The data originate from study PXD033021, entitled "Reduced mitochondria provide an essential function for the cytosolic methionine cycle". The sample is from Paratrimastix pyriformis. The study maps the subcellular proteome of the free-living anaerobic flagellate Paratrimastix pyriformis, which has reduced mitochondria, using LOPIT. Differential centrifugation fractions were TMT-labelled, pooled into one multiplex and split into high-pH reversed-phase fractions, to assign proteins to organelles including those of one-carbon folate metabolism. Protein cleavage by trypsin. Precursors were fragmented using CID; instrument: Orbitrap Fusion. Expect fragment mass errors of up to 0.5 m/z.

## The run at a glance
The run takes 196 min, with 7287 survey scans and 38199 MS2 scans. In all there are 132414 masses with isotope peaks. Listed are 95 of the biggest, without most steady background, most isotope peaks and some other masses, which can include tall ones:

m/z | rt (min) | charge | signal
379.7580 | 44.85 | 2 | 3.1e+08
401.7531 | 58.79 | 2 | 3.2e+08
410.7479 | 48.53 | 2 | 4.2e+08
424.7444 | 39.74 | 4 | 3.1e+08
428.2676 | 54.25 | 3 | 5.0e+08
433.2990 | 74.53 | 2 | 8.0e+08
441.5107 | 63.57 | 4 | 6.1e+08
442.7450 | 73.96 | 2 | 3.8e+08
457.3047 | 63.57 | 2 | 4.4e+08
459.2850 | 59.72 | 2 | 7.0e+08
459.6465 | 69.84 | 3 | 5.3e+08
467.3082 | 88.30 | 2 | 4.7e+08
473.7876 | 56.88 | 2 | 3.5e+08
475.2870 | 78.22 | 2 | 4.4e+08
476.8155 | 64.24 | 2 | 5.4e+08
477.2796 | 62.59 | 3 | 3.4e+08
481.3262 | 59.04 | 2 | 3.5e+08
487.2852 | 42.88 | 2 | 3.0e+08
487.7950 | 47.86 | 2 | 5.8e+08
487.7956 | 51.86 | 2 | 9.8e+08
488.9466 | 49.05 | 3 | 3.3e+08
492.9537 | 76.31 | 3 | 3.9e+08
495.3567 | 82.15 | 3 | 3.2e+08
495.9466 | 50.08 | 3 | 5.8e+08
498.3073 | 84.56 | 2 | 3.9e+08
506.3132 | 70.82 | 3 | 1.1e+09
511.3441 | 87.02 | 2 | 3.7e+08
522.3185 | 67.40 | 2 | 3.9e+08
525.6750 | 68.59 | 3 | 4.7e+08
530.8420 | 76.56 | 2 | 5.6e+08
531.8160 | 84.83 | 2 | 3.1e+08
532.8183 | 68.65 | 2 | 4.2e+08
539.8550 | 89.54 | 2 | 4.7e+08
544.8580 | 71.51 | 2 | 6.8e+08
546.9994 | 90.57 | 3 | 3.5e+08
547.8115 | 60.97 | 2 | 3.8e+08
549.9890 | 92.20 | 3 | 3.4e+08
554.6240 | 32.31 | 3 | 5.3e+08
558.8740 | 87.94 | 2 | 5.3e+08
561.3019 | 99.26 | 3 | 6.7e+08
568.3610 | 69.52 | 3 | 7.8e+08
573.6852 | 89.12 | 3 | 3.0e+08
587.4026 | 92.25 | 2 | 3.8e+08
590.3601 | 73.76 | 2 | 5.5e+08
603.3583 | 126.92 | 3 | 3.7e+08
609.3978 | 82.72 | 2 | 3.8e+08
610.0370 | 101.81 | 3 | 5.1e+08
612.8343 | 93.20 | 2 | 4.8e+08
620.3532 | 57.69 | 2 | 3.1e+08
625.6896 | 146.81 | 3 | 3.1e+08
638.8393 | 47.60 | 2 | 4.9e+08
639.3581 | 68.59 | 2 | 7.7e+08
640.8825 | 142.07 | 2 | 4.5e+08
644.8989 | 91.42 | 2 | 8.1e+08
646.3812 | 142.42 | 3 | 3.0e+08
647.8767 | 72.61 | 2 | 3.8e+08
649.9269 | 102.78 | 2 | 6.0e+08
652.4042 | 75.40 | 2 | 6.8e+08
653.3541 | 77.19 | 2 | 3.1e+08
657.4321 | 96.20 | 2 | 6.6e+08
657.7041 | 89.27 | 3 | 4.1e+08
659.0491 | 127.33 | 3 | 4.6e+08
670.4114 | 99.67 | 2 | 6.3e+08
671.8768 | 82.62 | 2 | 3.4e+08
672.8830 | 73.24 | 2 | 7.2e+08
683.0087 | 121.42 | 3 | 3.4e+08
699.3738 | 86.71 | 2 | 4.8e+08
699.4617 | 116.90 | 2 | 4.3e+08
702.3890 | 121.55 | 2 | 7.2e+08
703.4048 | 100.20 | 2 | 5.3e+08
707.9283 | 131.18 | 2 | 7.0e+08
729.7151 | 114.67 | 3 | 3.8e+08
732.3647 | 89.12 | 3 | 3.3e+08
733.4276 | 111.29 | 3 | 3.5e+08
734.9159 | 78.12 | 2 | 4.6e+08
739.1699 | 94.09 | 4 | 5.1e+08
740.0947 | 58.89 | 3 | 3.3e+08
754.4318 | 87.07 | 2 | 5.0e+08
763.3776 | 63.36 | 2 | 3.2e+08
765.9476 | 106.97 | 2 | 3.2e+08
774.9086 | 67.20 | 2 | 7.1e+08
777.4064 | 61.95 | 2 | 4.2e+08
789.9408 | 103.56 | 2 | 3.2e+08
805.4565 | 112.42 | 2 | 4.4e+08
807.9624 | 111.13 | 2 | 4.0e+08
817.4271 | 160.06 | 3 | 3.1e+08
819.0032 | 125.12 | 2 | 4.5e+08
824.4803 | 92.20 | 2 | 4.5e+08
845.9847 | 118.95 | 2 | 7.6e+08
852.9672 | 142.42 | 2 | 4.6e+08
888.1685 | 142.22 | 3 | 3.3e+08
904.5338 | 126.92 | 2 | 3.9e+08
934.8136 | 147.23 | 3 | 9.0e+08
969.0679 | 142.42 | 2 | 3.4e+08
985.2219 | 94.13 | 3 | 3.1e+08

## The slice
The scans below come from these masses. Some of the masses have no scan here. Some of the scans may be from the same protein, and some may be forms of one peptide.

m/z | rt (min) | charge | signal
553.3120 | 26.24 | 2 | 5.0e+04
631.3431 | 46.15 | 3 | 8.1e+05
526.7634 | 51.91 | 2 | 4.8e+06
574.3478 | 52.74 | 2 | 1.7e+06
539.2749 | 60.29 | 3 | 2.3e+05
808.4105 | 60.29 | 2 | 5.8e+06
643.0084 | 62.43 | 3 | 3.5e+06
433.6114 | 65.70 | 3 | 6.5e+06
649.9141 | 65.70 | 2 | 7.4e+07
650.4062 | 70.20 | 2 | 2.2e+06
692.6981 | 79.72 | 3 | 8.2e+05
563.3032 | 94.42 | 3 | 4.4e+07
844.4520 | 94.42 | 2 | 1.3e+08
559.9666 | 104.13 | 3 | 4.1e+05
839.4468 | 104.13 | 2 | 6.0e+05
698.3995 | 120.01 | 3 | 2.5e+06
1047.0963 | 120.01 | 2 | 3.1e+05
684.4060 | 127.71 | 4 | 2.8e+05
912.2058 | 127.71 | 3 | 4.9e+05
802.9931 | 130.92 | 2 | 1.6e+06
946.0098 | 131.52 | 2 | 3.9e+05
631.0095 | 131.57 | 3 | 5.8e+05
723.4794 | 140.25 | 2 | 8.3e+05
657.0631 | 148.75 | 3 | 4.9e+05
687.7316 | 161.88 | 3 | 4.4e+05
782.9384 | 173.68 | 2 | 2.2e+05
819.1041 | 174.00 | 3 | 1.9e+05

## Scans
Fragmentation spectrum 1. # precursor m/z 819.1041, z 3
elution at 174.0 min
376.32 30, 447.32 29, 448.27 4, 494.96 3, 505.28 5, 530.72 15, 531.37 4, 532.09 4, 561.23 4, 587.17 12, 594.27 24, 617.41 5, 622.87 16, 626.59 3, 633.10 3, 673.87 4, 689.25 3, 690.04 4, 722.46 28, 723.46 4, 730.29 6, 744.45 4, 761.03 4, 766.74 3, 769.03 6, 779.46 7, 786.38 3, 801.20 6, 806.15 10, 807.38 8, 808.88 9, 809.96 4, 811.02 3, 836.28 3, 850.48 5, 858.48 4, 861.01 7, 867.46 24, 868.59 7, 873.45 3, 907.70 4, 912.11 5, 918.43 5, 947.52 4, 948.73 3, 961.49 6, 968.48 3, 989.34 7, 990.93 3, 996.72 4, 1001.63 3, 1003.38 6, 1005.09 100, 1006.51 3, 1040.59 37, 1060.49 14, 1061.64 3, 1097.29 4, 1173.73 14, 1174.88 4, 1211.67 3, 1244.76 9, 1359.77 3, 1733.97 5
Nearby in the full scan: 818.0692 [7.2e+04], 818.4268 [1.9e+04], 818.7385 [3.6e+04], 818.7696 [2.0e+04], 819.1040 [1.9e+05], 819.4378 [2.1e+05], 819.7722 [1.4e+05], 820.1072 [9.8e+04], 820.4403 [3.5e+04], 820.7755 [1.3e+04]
Fragment assignments:
376.32,y1
447.32,y2
594.27,y3
722.46,y4
968.48,y6
1211.67,y8
730.29,b4
989.34,b6
1060.49,b7
530.72,b7²⁺
1173.73,b8
587.17,b8²⁺
1244.76,b9
622.87,b9²⁺
1359.77,b10
744.45,b11²⁺
1733.97,b13
867.46,b13²⁺
1005.09,b15²⁺
1040.59,b16²⁺
808.88,b12-H2O²⁺
858.48,b13-H2O²⁺
961.49,a6
448.27,y2 isotope
723.46,y4 isotope
1061.64,b7 isotope
1174.88,b8 isotope
Peptide: [TMT6plex]-Q[Deamidated]LEEMQALADQFVQFAK[TMT6plex]
P(correct): 0.95
Protein: PUB domain-containing protein (PAPYR_6778, A0ABQ8UED5)

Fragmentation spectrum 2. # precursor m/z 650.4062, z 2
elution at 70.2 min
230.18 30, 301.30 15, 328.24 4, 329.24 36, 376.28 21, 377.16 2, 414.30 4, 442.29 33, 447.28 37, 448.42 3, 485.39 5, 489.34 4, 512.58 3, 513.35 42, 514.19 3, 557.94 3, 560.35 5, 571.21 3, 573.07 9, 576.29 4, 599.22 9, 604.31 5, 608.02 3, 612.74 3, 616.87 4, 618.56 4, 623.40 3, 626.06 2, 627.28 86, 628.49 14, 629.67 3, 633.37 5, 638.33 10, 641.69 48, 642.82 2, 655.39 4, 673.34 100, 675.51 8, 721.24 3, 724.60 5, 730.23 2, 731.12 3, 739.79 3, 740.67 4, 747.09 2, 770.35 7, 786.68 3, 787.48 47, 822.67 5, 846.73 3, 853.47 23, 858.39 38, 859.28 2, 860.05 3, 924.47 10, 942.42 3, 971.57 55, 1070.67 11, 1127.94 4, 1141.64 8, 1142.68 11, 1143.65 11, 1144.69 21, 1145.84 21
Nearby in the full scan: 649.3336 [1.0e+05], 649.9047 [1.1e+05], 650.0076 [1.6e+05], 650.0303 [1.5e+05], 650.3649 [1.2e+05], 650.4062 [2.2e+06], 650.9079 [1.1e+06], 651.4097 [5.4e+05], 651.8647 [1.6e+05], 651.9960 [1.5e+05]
Fragment assignments:
376.28,y1
447.28,y2
576.29,y3
673.34,y4
787.48,y5
858.39,y6
971.57,y7
329.24,b1
442.29,b2
513.35,b3
627.28,b4
853.47,b6
924.47,b7
655.39,y4-H2O
770.35,y5-NH3
301.30,a1
414.30,a2
485.39,a3
641.69,parent-H2O²⁺
377.16,y1 isotope
448.42,y2 isotope
514.19,b3 isotope
859.28,y6 isotope
Peptide: [TMT6plex]-VLANPQ[Deamidated]AK[TMT6plex]
P(correct): 0.99
Protein: PUB domain-containing protein (PAPYR_6778, A0ABQ8UED5)

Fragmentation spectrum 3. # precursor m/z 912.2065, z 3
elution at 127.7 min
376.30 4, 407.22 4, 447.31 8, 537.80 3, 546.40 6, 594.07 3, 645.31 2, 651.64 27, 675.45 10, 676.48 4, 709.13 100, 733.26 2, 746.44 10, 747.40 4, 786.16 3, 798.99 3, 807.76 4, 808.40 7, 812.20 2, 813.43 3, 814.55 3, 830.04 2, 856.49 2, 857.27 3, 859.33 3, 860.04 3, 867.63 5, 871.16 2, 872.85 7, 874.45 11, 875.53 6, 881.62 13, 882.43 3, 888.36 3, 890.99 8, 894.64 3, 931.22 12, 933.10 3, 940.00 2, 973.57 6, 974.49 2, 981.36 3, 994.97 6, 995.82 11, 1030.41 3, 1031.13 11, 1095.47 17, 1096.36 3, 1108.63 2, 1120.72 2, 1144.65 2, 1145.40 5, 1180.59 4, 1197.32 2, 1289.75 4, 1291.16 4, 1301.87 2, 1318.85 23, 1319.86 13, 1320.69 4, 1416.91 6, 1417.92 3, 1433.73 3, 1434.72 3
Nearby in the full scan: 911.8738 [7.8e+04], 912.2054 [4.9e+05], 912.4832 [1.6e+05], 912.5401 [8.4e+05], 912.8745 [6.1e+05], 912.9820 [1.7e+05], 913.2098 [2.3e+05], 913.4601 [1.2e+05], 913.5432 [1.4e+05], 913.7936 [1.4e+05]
Fragment assignments:
376.30,y1
447.31,y2
546.40,y3
675.45,y4
746.44,y5
874.45,y6
973.57,y7
1120.72,y8
1318.85,y10
1433.73,y11
1301.87,b7
651.64,b7²⁺
1416.91,b8
709.13,b8²⁺
881.62,b11²⁺
931.22,b12²⁺
1095.47,b15²⁺
1144.65,b16²⁺
856.49,y6-H2O
676.48,y4 isotope
747.40,y5 isotope
875.53,y6 isotope
974.49,y7 isotope
1319.86,y10 isotope
1417.92,b8 isotope
Peptide: [TMT6plex]-LLK[TMT6plex]PYLDDPTFVQAEVAK[TMT6plex]
P(correct): 0.99
Protein: Dynein heavy chain 6 (PAPYR_5075, A0ABQ8UIG7)

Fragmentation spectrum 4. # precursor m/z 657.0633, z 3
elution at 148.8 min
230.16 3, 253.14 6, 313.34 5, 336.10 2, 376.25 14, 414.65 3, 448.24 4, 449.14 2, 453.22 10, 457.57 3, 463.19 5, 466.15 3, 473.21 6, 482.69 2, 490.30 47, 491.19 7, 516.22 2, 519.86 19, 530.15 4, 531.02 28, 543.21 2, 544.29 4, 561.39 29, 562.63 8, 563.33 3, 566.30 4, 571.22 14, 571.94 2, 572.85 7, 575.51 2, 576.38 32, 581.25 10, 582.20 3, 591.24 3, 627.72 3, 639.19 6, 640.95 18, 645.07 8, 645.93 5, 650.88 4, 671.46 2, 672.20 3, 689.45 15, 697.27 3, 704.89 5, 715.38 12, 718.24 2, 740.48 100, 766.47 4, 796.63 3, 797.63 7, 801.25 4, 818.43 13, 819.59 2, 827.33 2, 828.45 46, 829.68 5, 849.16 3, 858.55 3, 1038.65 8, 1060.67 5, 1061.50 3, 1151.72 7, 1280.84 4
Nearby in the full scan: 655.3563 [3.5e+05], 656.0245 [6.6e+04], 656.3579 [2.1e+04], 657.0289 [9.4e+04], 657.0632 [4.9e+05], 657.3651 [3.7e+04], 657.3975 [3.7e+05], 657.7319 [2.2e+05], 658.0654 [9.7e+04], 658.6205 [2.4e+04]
Fragment assignments:
376.25,y1
490.30,y2
561.39,y3
689.45,y4
818.43,y5
571.22,y8²⁺
715.38,b5
828.45,b6
1038.65,b8
519.86,b8²⁺
1151.72,b9
576.38,b9²⁺
1280.84,b10
640.95,b10²⁺
704.89,b11²⁺
740.48,b12²⁺
797.63,b13²⁺
544.29,y3-NH3
671.46,y4-H2O
491.19,y2 isotope
819.59,y5 isotope
Peptide: [TMT6plex]-DLASVLPLLEQANK[TMT6plex]
P(correct): 0.99
Protein: Dynein heavy chain 6 (PAPYR_5075, A0ABQ8UIG7)

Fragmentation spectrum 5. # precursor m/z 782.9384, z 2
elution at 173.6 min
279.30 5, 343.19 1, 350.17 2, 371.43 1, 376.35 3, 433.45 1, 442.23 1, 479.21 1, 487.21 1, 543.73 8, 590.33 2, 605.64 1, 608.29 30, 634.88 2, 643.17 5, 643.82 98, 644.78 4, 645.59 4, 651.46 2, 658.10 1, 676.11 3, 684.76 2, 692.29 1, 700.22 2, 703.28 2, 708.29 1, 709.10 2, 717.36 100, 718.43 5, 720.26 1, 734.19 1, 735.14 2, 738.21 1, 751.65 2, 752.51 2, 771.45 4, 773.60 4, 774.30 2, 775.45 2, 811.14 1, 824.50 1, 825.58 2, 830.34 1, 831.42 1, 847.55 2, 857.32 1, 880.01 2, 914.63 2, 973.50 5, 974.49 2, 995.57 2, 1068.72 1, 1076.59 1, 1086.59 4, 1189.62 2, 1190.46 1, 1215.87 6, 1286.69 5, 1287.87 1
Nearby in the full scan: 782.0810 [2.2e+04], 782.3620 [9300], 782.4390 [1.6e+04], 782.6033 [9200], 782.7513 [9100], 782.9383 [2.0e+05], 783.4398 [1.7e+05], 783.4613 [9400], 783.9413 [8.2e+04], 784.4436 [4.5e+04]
Fragment assignments:
279.30,y2
773.60,b5
973.50,b7
1086.59,b8
1215.87,b9
608.29,b9²⁺
1286.69,b10
974.49,b7 isotope
1287.87,b10 isotope
Peptide: [TMT6plex]-LITSEAELEAFL
P(correct): 0.90
Protein: PUB domain-containing protein (PAPYR_6778, A0ABQ8UED5)

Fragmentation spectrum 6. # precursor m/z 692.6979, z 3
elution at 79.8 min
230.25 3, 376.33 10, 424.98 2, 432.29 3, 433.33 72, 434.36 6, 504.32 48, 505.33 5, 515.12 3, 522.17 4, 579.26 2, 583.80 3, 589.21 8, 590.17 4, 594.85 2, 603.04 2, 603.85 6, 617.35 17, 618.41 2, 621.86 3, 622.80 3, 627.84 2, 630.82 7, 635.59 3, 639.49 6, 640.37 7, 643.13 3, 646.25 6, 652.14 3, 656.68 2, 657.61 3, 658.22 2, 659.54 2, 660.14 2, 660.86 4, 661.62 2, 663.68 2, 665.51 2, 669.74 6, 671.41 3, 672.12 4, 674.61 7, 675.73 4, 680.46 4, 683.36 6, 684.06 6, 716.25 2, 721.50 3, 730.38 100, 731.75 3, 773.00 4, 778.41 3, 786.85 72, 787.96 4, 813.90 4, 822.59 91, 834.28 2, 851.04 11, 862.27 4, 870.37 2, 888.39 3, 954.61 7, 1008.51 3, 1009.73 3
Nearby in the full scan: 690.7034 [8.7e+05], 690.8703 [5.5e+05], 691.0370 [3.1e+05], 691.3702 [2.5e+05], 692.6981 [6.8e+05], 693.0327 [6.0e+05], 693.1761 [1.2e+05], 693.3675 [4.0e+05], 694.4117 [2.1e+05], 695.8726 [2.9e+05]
Fragment assignments:
376.33,y1
433.33,y2
504.32,y3
617.35,y4
594.85,y9²⁺
646.25,b4
888.39,b6
730.38,b11²⁺
786.85,b12²⁺
822.59,b13²⁺
851.04,b14²⁺
434.36,y2 isotope
505.33,y3 isotope
618.41,y4 isotope
Peptide: [TMT6plex]-GVEMNQDQQ[Deamidated]QAIAGK[TMT6plex]
P(correct): 0.50
Other contenders: [TMT6plex]-GVEMNQDQ[Deamidated]QQAIAGK[TMT6plex] (prob. 0.40); [TMT6plex]-GVEMNQDQQQ[Deamidated]AIAGK[TMT6plex] (prob. 0.05)
Protein: PUB domain-containing protein (PAPYR_6778, A0ABQ8UED5)

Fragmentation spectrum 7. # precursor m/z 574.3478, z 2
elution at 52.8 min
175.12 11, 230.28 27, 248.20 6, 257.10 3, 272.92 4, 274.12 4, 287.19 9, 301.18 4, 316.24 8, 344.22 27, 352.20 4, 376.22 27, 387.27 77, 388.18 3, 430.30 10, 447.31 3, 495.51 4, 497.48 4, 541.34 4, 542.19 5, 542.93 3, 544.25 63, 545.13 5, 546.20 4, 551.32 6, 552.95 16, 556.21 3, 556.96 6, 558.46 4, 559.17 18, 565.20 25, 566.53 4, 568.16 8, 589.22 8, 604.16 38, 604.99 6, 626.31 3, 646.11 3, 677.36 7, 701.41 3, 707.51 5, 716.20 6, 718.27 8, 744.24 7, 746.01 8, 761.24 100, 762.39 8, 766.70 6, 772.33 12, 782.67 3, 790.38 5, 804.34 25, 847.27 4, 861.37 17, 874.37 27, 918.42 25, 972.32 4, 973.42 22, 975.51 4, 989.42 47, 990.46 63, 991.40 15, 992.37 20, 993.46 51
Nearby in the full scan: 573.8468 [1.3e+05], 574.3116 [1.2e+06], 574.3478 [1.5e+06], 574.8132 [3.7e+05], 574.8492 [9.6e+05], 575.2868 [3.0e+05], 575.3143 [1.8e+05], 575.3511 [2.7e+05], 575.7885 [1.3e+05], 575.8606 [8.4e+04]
Fragment assignments:
376.22,y1
447.31,y2
544.25,y3
804.34,y5
861.37,y6
287.19,b1
344.22,b2
604.16,b4
701.41,b5
772.33,b6
316.24,a2
565.20,parent-H2O²⁺
545.13,y3 isotope
604.99,b4 isotope
Peptide: [TMT6plex]-GGPYPAK[TMT6plex]
P(correct): 0.99
Protein: PUB domain-containing protein (PAPYR_6778, A0ABQ8UED5)

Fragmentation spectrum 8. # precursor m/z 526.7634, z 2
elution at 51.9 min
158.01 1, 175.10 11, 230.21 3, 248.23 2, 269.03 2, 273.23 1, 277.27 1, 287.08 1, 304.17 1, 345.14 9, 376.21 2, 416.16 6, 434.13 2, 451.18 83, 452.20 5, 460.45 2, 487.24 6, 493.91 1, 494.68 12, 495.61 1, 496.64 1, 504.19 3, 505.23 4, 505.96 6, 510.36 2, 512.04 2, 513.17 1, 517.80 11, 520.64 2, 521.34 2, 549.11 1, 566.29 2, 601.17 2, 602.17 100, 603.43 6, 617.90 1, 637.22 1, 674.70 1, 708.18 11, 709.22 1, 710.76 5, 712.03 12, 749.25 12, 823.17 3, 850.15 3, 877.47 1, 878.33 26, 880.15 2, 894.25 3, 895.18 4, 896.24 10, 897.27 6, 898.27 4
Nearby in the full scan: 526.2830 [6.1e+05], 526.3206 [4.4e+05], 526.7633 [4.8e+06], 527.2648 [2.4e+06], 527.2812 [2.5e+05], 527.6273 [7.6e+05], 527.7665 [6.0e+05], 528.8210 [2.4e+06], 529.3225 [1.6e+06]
Fragment assignments:
175.10,y1
451.18,y3
708.18,y6
345.14,b1
416.16,b2
487.24,b3
602.17,b4
749.25,b5
878.33,b6
517.80,parent-H2O²⁺
452.20,y3 isotope
709.22,y6 isotope
Peptide: [TMT6plex]-DAADFER
P(correct): 0.99
Protein: Uncharacterized protein (PAPYR_3548, A0ABQ8UNZ8)

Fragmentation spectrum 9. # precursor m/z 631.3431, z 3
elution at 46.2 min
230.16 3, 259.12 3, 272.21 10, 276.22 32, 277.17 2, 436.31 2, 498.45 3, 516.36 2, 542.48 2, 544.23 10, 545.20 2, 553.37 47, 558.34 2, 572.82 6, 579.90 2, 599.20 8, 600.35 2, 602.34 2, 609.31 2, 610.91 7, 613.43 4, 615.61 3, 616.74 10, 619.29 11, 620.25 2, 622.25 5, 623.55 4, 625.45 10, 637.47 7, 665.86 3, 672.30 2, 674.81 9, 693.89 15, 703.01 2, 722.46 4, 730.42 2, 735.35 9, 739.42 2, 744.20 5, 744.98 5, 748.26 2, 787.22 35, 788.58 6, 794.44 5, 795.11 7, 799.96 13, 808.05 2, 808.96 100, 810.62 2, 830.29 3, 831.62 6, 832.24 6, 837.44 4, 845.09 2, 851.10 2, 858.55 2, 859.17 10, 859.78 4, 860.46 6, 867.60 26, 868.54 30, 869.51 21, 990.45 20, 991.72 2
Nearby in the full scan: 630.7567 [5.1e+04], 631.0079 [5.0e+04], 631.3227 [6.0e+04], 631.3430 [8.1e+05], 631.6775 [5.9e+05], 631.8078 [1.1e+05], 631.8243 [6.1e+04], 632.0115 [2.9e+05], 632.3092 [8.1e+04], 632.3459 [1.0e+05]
Fragment assignments:
276.22,y2
619.29,y5
748.26,y6
553.37,y7²⁺
610.91,y8²⁺
674.81,y9²⁺
739.42,y10²⁺
544.23,b3
672.30,b4
787.22,b5
572.82,b6²⁺
637.47,b7²⁺
693.89,b8²⁺
808.96,b10²⁺
859.17,b11²⁺
735.35,b9-H2O²⁺
799.96,b10-H2O²⁺
625.45,parent-H2O³⁺
545.20,b3 isotope
620.25,y5 isotope
Peptide: [TMT6plex]-GQEQDK[TMT6plex]ELTETR
P(correct): 0.99
Protein: Kinesin motor domain-containing protein (PAPYR_3256, A0ABQ8UP61)

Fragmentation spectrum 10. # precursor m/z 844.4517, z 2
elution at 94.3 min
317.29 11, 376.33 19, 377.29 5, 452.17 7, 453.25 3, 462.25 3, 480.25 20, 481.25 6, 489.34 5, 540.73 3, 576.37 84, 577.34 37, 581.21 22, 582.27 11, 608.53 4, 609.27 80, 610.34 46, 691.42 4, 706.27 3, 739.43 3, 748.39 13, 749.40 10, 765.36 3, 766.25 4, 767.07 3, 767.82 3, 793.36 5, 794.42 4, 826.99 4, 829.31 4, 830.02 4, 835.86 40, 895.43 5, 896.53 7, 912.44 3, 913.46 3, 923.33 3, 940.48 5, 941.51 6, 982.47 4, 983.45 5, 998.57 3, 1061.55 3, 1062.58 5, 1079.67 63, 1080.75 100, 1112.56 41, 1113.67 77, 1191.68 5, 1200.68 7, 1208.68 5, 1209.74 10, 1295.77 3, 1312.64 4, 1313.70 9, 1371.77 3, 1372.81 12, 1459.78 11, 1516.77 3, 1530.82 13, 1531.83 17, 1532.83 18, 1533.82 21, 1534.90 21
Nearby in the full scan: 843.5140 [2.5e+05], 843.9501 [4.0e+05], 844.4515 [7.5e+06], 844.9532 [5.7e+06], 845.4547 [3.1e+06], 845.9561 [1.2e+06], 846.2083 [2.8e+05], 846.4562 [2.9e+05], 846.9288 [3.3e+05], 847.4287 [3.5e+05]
Fragment assignments:
376.33,y1
489.34,y2
576.37,y3
691.42,y4
748.39,y5
895.43,y6
982.47,y7
1079.67,y8
1208.68,y9
1371.77,y10
317.29,b1
480.25,b2
609.27,b3
706.27,b4
793.36,b5
940.48,b6
1112.56,b8
1312.64,b10
1061.55,y8-H2O
1062.58,y8-NH3
1191.68,y9-NH3
462.25,b2-H2O
581.21,a3
912.44,a6
835.86,parent-H2O²⁺
377.29,y1 isotope
481.25,b2 isotope
577.34,y3 isotope
Peptide: [TMT6plex]-SYEPSFGDSLK[TMT6plex]
P(correct): 0.99
Protein: PUB domain-containing protein (PAPYR_6778, A0ABQ8UED5)

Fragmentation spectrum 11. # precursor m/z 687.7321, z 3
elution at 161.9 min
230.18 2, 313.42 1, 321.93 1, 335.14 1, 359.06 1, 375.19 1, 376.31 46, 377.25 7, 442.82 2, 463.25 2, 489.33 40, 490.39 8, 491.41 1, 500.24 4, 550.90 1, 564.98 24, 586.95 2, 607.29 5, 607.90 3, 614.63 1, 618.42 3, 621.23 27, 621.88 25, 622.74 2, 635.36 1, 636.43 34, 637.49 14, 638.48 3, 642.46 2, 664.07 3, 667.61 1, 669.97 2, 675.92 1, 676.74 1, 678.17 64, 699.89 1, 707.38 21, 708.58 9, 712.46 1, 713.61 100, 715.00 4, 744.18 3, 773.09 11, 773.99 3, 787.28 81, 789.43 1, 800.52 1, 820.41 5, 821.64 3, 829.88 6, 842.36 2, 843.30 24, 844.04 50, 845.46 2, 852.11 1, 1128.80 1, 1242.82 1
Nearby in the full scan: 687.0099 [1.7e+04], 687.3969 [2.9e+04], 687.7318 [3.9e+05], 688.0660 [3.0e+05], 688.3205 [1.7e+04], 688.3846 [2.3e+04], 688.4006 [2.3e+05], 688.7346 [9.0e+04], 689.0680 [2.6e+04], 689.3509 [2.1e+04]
Fragment assignments:
376.31,y1
489.33,y2
636.43,y3
707.38,y4
820.41,y5
442.82,b5²⁺
500.24,b6²⁺
564.98,b7²⁺
621.23,b8²⁺
678.17,b9²⁺
713.61,b10²⁺
787.28,b11²⁺
618.42,y3-H2O
843.30,y12²⁺ or b12²⁺
490.39,y2 isotope
637.49,y3 isotope
708.58,y4 isotope
Peptide: [TMT6plex]-FHQELDEILAFLK[TMT6plex]
P(correct): 0.99
Protein: PUB domain-containing protein (PAPYR_6778, A0ABQ8UED5)

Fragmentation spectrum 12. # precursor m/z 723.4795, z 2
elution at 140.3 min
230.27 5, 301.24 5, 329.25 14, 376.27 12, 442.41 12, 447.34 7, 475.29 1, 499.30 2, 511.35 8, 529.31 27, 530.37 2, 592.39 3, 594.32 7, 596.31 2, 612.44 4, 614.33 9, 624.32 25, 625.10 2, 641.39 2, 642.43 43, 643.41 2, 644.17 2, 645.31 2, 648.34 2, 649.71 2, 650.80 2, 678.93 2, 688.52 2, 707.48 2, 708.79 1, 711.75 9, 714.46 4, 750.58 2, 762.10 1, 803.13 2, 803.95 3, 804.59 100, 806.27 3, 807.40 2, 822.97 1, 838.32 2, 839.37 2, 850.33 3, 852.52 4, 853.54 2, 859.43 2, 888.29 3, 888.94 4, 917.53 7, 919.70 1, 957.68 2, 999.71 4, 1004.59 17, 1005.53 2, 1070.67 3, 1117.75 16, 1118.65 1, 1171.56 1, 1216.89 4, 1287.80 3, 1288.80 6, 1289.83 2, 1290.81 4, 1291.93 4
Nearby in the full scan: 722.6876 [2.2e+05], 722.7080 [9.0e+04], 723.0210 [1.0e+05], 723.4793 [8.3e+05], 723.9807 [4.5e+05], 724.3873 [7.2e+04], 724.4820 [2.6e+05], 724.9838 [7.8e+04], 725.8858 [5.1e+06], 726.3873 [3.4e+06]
Fragment assignments:
376.27,y1
447.34,y2
594.32,y3
707.48,y4
804.59,y5
917.53,y6
1004.59,y7
1117.75,y8
329.25,b1
442.41,b2
529.31,b3
642.43,b4
852.52,b6
999.71,b7
1070.67,b8
511.35,b3-H2O
624.32,b4-H2O
301.24,a1
714.46,parent-H2O²⁺
530.37,b3 isotope
643.41,b4 isotope
853.54,b6 isotope
1005.53,y7 isotope
1118.65,y8 isotope
Peptide: [TMT6plex]-VLSIPLFAK[TMT6plex]
P(correct): 0.99
Protein: Dynein heavy chain 6 (PAPYR_5075, A0ABQ8UIG7)

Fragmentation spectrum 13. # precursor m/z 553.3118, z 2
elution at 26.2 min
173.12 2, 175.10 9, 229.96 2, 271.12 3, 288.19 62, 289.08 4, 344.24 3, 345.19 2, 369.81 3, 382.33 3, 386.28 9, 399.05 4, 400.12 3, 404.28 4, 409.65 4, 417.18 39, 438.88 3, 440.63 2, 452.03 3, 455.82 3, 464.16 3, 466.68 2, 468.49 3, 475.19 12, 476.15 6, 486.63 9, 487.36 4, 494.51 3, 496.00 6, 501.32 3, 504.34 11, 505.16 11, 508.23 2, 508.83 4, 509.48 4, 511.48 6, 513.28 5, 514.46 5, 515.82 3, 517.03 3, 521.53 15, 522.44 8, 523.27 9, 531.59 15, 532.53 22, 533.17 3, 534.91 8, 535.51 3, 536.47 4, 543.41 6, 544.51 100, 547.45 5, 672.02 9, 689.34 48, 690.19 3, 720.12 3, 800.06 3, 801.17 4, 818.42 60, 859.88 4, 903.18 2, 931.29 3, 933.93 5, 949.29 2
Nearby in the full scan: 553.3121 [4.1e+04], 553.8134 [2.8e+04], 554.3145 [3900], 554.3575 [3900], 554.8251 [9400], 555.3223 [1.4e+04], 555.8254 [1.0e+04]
Fragment assignments:
175.10,y1
288.19,y2
417.18,y3
386.28,b1
487.36,b2
689.34,b4
818.42,b5
271.12,y2-NH3
544.51,parent-H2O²⁺
690.19,b4 isotope
Peptide: [TMT6plex]-RTSDEIR
P(correct): 0.80
Protein: PUB domain-containing protein (PAPYR_6778, A0ABQ8UED5), if the peptide is right

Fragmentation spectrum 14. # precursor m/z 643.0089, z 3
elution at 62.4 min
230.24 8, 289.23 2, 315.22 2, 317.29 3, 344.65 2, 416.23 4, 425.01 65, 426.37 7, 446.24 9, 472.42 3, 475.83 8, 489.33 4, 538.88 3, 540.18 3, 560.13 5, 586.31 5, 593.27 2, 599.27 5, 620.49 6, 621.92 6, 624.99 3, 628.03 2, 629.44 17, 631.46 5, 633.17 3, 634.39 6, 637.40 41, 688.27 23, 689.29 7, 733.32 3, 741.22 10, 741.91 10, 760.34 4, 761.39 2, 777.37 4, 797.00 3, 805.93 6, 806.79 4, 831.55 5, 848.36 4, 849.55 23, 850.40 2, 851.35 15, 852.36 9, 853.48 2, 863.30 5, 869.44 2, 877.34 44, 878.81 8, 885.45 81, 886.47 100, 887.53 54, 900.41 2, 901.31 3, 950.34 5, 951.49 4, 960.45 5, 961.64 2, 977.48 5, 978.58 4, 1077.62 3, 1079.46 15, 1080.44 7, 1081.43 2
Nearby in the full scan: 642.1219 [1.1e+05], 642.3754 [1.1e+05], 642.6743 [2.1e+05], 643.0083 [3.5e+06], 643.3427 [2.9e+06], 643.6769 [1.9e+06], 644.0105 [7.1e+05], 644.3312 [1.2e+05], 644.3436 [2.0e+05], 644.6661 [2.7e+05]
Fragment assignments:
777.37,y4
848.36,y5
425.01,y5²⁺
977.48,y6
489.33,y6²⁺
538.88,y7²⁺
620.49,y8²⁺
741.22,y10²⁺
805.93,y11²⁺
317.29,b1
446.24,b2
560.13,b3
688.27,b4
851.35,b5
950.34,b6
1079.46,b7
877.34,b11²⁺
629.44,y3-NH3
289.23,a1
637.40,parent-H2O³⁺
852.36,b5 isotope
951.49,b6 isotope
1080.44,b7 isotope
Peptide: [TMT6plex]-SENQYVEAMNK[TMT6plex]R
P(correct): 0.99
Protein: PUB domain-containing protein (PAPYR_6778, A0ABQ8UED5)

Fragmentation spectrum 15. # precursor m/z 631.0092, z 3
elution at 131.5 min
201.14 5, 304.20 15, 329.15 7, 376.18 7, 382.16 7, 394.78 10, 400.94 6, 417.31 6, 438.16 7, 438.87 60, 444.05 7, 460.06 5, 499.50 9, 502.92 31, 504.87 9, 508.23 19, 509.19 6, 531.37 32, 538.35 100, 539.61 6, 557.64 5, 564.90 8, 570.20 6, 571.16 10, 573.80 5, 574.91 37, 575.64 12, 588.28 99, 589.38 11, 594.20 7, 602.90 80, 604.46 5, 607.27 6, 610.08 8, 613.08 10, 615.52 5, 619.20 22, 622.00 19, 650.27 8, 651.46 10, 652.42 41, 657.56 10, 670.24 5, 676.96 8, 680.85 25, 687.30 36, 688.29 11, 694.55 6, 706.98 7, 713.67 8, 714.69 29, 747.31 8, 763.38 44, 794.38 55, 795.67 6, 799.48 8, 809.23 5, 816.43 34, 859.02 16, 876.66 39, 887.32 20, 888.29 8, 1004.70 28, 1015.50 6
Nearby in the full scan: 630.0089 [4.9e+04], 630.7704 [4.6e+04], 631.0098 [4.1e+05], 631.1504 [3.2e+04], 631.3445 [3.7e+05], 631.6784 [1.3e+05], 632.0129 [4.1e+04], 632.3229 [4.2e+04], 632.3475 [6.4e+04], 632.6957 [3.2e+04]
Fragment assignments:
304.20,y2
417.31,y3
531.37,y4
588.28,y5
687.30,y6
816.43,y7
887.32,y8
1015.50,y9
508.23,y9²⁺
564.90,y10²⁺
714.69,y13²⁺
650.27,b4
763.38,b5
876.66,b6
438.87,b6²⁺
1004.70,b7
502.92,b7²⁺
538.35,b8²⁺
602.90,b9²⁺
652.42,b10²⁺
680.85,b11²⁺
794.38,b13²⁺
859.02,b14²⁺
499.50,y9-H2O²⁺
589.38,y5 isotope
688.29,y6 isotope
888.29,y8 isotope
Peptide: [TMT6plex]-AYADLLQAEVGNLER
P(correct): 0.99
Protein: B box-type domain-containing protein (PAPYR_3762, A0ABQ8ULH0)

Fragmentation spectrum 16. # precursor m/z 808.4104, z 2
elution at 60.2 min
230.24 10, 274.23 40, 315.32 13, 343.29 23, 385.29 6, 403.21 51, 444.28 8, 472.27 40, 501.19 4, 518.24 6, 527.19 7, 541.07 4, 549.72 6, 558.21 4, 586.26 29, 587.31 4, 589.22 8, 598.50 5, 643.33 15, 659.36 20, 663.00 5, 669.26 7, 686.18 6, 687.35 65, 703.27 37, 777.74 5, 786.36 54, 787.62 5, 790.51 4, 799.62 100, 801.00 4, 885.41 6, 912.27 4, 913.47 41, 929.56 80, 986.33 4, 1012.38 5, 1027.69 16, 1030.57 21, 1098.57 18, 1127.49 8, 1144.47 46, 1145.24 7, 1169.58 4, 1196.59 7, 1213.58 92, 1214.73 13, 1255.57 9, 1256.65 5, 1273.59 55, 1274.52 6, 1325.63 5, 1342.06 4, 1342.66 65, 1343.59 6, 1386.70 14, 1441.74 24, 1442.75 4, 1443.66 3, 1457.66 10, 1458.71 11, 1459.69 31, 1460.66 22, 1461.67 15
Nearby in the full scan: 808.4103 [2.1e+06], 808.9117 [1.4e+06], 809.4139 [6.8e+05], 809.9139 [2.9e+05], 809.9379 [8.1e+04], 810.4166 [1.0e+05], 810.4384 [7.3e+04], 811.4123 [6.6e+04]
Fragment assignments:
274.23,y2
403.21,y3
518.24,y4
589.22,y5
703.27,y6
929.56,y8
1030.57,y9
1144.47,y10
1273.59,y11
343.29,b1
472.27,b2
586.26,b3
687.35,b4
913.47,b6
1027.69,b7
1098.57,b8
1213.58,b9
1342.66,b10
1441.74,b11
385.29,y3-H2O
501.19,y4-NH3
1012.38,y9-H2O
1127.49,y10-NH3
1255.57,y11-H2O
669.26,b4-H2O
1196.59,b9-NH3
1325.63,b10-NH3
315.32,a1
444.28,a2
558.21,a3
659.36,a4
885.41,a6
799.62,parent-H2O²⁺
587.31,b3 isotope
1214.73,b9 isotope
1256.65,y11-H2O isotope
1274.52,y11 isotope
1343.59,b10 isotope
1442.75,b11 isotope
Peptide: [TMT6plex]-IENTPENADEVR
P(correct): 0.99
Protein: Uncharacterized protein (PAPYR_3548, A0ABQ8UNZ8)

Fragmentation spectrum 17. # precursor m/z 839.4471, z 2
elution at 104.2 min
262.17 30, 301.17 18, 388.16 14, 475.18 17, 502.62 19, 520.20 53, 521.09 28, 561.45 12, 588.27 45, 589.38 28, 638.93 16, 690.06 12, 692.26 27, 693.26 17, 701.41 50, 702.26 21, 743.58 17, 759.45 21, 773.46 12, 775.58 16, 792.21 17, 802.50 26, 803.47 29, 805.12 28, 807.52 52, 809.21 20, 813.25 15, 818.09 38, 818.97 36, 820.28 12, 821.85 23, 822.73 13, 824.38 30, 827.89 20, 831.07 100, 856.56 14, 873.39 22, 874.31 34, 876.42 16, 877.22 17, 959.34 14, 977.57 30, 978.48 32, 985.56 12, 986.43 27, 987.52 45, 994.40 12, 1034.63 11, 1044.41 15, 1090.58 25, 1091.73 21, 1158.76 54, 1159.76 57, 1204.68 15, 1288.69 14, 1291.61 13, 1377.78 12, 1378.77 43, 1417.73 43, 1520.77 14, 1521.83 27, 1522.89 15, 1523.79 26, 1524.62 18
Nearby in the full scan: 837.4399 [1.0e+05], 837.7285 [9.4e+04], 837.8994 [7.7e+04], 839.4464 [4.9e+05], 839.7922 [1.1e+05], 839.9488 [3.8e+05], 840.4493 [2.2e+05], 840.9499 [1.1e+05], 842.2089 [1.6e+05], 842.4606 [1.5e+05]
Fragment assignments:
262.17,y2
520.20,y4
692.26,y6
805.12,y7
876.42,y8
977.57,y9
1090.58,y10
1377.78,y13
301.17,b1
388.16,b2
475.18,b3
588.27,b4
701.41,b5
802.50,b6
873.39,b7
986.43,b8
1158.76,b10
959.34,y9-H2O
702.26,b5 isotope
1091.73,y10 isotope
Peptide: [TMT6plex]-ASSLITALGDEESR
P(correct): 0.99
Protein: Dynein heavy chain 6 (PAPYR_5075, A0ABQ8UIG7)

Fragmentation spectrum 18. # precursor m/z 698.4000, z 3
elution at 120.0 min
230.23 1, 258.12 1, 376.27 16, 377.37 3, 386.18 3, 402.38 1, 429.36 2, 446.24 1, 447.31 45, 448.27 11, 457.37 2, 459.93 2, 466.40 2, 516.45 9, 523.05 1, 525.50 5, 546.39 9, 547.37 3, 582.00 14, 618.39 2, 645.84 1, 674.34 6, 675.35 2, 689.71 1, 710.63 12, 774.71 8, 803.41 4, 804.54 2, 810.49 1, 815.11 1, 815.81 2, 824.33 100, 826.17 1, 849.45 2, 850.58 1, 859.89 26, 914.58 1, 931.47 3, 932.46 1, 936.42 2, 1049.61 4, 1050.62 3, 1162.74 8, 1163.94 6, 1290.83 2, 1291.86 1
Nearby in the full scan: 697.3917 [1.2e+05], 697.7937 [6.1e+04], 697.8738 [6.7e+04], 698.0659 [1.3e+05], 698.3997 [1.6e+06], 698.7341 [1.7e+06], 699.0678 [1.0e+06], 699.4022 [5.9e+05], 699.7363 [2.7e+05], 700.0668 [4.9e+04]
Fragment assignments:
376.27,y1
447.31,y2
546.39,y3
674.34,y4
803.41,y5
931.47,y6
618.39,b3
849.45,b5
1049.61,b7
525.50,b7²⁺
1162.74,b8
582.00,b8²⁺
710.63,b10²⁺
774.71,b11²⁺
824.33,b12²⁺
516.45,b7-H2O²⁺
377.37,y1 isotope
448.27,y2 isotope
547.37,y3 isotope
675.35,y4 isotope
804.54,y5 isotope
932.46,y6 isotope
1050.62,b7 isotope
1163.94,b8 isotope
Peptide: [TMT6plex]-QFLC[Carbamidomethyl]ASLIQEQVAK[TMT6plex]
P(correct): 0.99
Protein: Uncharacterized protein (PAPYR_3548, A0ABQ8UNZ8)

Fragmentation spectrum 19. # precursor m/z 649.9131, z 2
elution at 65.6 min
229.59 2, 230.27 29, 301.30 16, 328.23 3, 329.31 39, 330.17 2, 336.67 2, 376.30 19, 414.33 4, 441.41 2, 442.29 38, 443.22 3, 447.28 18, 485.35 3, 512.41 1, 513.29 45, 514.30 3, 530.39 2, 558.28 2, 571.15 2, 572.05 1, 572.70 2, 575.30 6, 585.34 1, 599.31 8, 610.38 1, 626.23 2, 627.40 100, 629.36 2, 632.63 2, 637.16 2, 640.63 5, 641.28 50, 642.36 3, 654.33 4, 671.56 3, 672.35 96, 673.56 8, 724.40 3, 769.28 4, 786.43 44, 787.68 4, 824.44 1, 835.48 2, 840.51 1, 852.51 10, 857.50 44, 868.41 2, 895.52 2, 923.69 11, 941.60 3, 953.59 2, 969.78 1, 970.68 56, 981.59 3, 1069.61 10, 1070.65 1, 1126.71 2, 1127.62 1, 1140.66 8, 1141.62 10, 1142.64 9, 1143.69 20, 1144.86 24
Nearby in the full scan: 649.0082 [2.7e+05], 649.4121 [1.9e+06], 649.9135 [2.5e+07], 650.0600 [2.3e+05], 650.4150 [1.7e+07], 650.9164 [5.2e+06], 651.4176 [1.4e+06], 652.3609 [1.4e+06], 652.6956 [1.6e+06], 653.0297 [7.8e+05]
Compared with scan 2, the neutral mass is about 0.99 Da lighter. Shared peaks include scan 2's b1, b2, b3, b4, y1 and y2.
Fragment assignments:
376.30,y1
447.28,y2
575.30,y3
672.35,y4
786.43,y5
857.50,y6
970.68,y7
329.31,b1
442.29,b2
513.29,b3
627.40,b4
724.40,b5
852.51,b6
923.69,b7
654.33,y4-H2O
301.30,a1
414.33,a2
485.35,a3
599.31,a4
641.28,parent-H2O²⁺
443.22,b2 isotope
514.30,b3 isotope
Peptide: [TMT6plex]-VLANPQAK[TMT6plex]
P(correct): 0.99
Protein: PUB domain-containing protein (PAPYR_6778, A0ABQ8UED5)

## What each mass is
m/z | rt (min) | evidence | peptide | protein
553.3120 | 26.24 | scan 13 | [TMT6plex]-RTSDEIR (uncertain) | PUB domain-containing protein (A0ABQ8UED5), if the peptide is right
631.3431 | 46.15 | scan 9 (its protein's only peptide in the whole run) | [TMT6plex]-GQEQDK[TMT6plex]ELTETR | Kinesin motor domain-containing protein (A0ABQ8UP61) (rests on one peptide)
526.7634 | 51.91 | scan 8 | [TMT6plex]-DAADFER | Uncharacterized protein (A0ABQ8UNZ8)
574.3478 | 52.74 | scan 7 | [TMT6plex]-GGPYPAK[TMT6plex] | PUB domain-containing protein (A0ABQ8UED5)
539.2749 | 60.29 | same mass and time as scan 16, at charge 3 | [TMT6plex]-IENTPENADEVR | Uncharacterized protein (A0ABQ8UNZ8)
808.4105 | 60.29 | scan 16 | [TMT6plex]-IENTPENADEVR | Uncharacterized protein (A0ABQ8UNZ8)
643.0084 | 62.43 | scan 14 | [TMT6plex]-SENQYVEAMNK[TMT6plex]R | PUB domain-containing protein (A0ABQ8UED5)
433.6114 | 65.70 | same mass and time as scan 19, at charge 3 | [TMT6plex]-VLANPQAK[TMT6plex] | PUB domain-containing protein (A0ABQ8UED5)
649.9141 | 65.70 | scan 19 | [TMT6plex]-VLANPQAK[TMT6plex] | PUB domain-containing protein (A0ABQ8UED5)
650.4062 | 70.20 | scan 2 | [TMT6plex]-VLANPQ[Deamidated]AK[TMT6plex] | PUB domain-containing protein (A0ABQ8UED5)
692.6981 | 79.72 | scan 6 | [TMT6plex]-GVEMNQDQQ[Deamidated]QAIAGK[TMT6plex] (site uncertain) | PUB domain-containing protein (A0ABQ8UED5)
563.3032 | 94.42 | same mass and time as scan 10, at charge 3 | [TMT6plex]-SYEPSFGDSLK[TMT6plex] | PUB domain-containing protein (A0ABQ8UED5)
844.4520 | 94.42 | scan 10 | [TMT6plex]-SYEPSFGDSLK[TMT6plex] | PUB domain-containing protein (A0ABQ8UED5)
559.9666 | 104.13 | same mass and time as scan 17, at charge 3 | [TMT6plex]-ASSLITALGDEESR | Dynein heavy chain 6 (A0ABQ8UIG7)
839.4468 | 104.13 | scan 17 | [TMT6plex]-ASSLITALGDEESR | Dynein heavy chain 6 (A0ABQ8UIG7)
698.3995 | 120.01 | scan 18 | [TMT6plex]-QFLC[Carbamidomethyl]ASLIQEQVAK[TMT6plex] | Uncharacterized protein (A0ABQ8UNZ8)
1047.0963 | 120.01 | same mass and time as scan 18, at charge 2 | [TMT6plex]-QFLC[Carbamidomethyl]ASLIQEQVAK[TMT6plex] | Uncharacterized protein (A0ABQ8UNZ8)
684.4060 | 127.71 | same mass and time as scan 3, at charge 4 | [TMT6plex]-LLK[TMT6plex]PYLDDPTFVQAEVAK[TMT6plex] | Dynein heavy chain 6 (A0ABQ8UIG7)
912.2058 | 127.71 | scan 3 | [TMT6plex]-LLK[TMT6plex]PYLDDPTFVQAEVAK[TMT6plex] | Dynein heavy chain 6 (A0ABQ8UIG7)
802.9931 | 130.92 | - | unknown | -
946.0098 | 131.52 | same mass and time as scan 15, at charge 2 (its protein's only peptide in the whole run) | [TMT6plex]-AYADLLQAEVGNLER | B box-type domain-containing protein (A0ABQ8ULH0) (rests on one peptide)
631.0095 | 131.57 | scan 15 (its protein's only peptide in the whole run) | [TMT6plex]-AYADLLQAEVGNLER | B box-type domain-containing protein (A0ABQ8ULH0) (rests on one peptide)
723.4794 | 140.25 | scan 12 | [TMT6plex]-VLSIPLFAK[TMT6plex] | Dynein heavy chain 6 (A0ABQ8UIG7)
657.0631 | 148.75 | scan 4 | [TMT6plex]-DLASVLPLLEQANK[TMT6plex] | Dynein heavy chain 6 (A0ABQ8UIG7)
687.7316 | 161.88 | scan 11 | [TMT6plex]-FHQELDEILAFLK[TMT6plex] | PUB domain-containing protein (A0ABQ8UED5)
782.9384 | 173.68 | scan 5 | [TMT6plex]-LITSEAELEAFL | PUB domain-containing protein (A0ABQ8UED5)
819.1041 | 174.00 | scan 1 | [TMT6plex]-Q[Deamidated]LEEMQALADQFVQFAK[TMT6plex] | PUB domain-containing protein (A0ABQ8UED5)

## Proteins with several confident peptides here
- Scans 1, 2, 5, 6, 7, 10, 11, 14 and 19: 8 peptides of PUB domain-containing protein (PAPYR_6778, A0ABQ8UED5). These scans cover residues 12-23, 44-58, 64-80, 119-138, 148-158, 183-195 and 288-294 of its 296 residues. Scan 13 may belong here too.
- Scans 3, 4, 12 and 17: 4 peptides of Dynein heavy chain 6 (PAPYR_5075, A0ABQ8UIG7). These scans cover residues 274-282, 2928-2941, 3016-3033 and 3124-3137 of its 4464 residues.
- Scans 8, 16 and 18: 3 peptides of Uncharacterized protein (PAPYR_3548, A0ABQ8UNZ8). These scans cover residues 64-75, 99-112 and 247-253 of its 370 residues.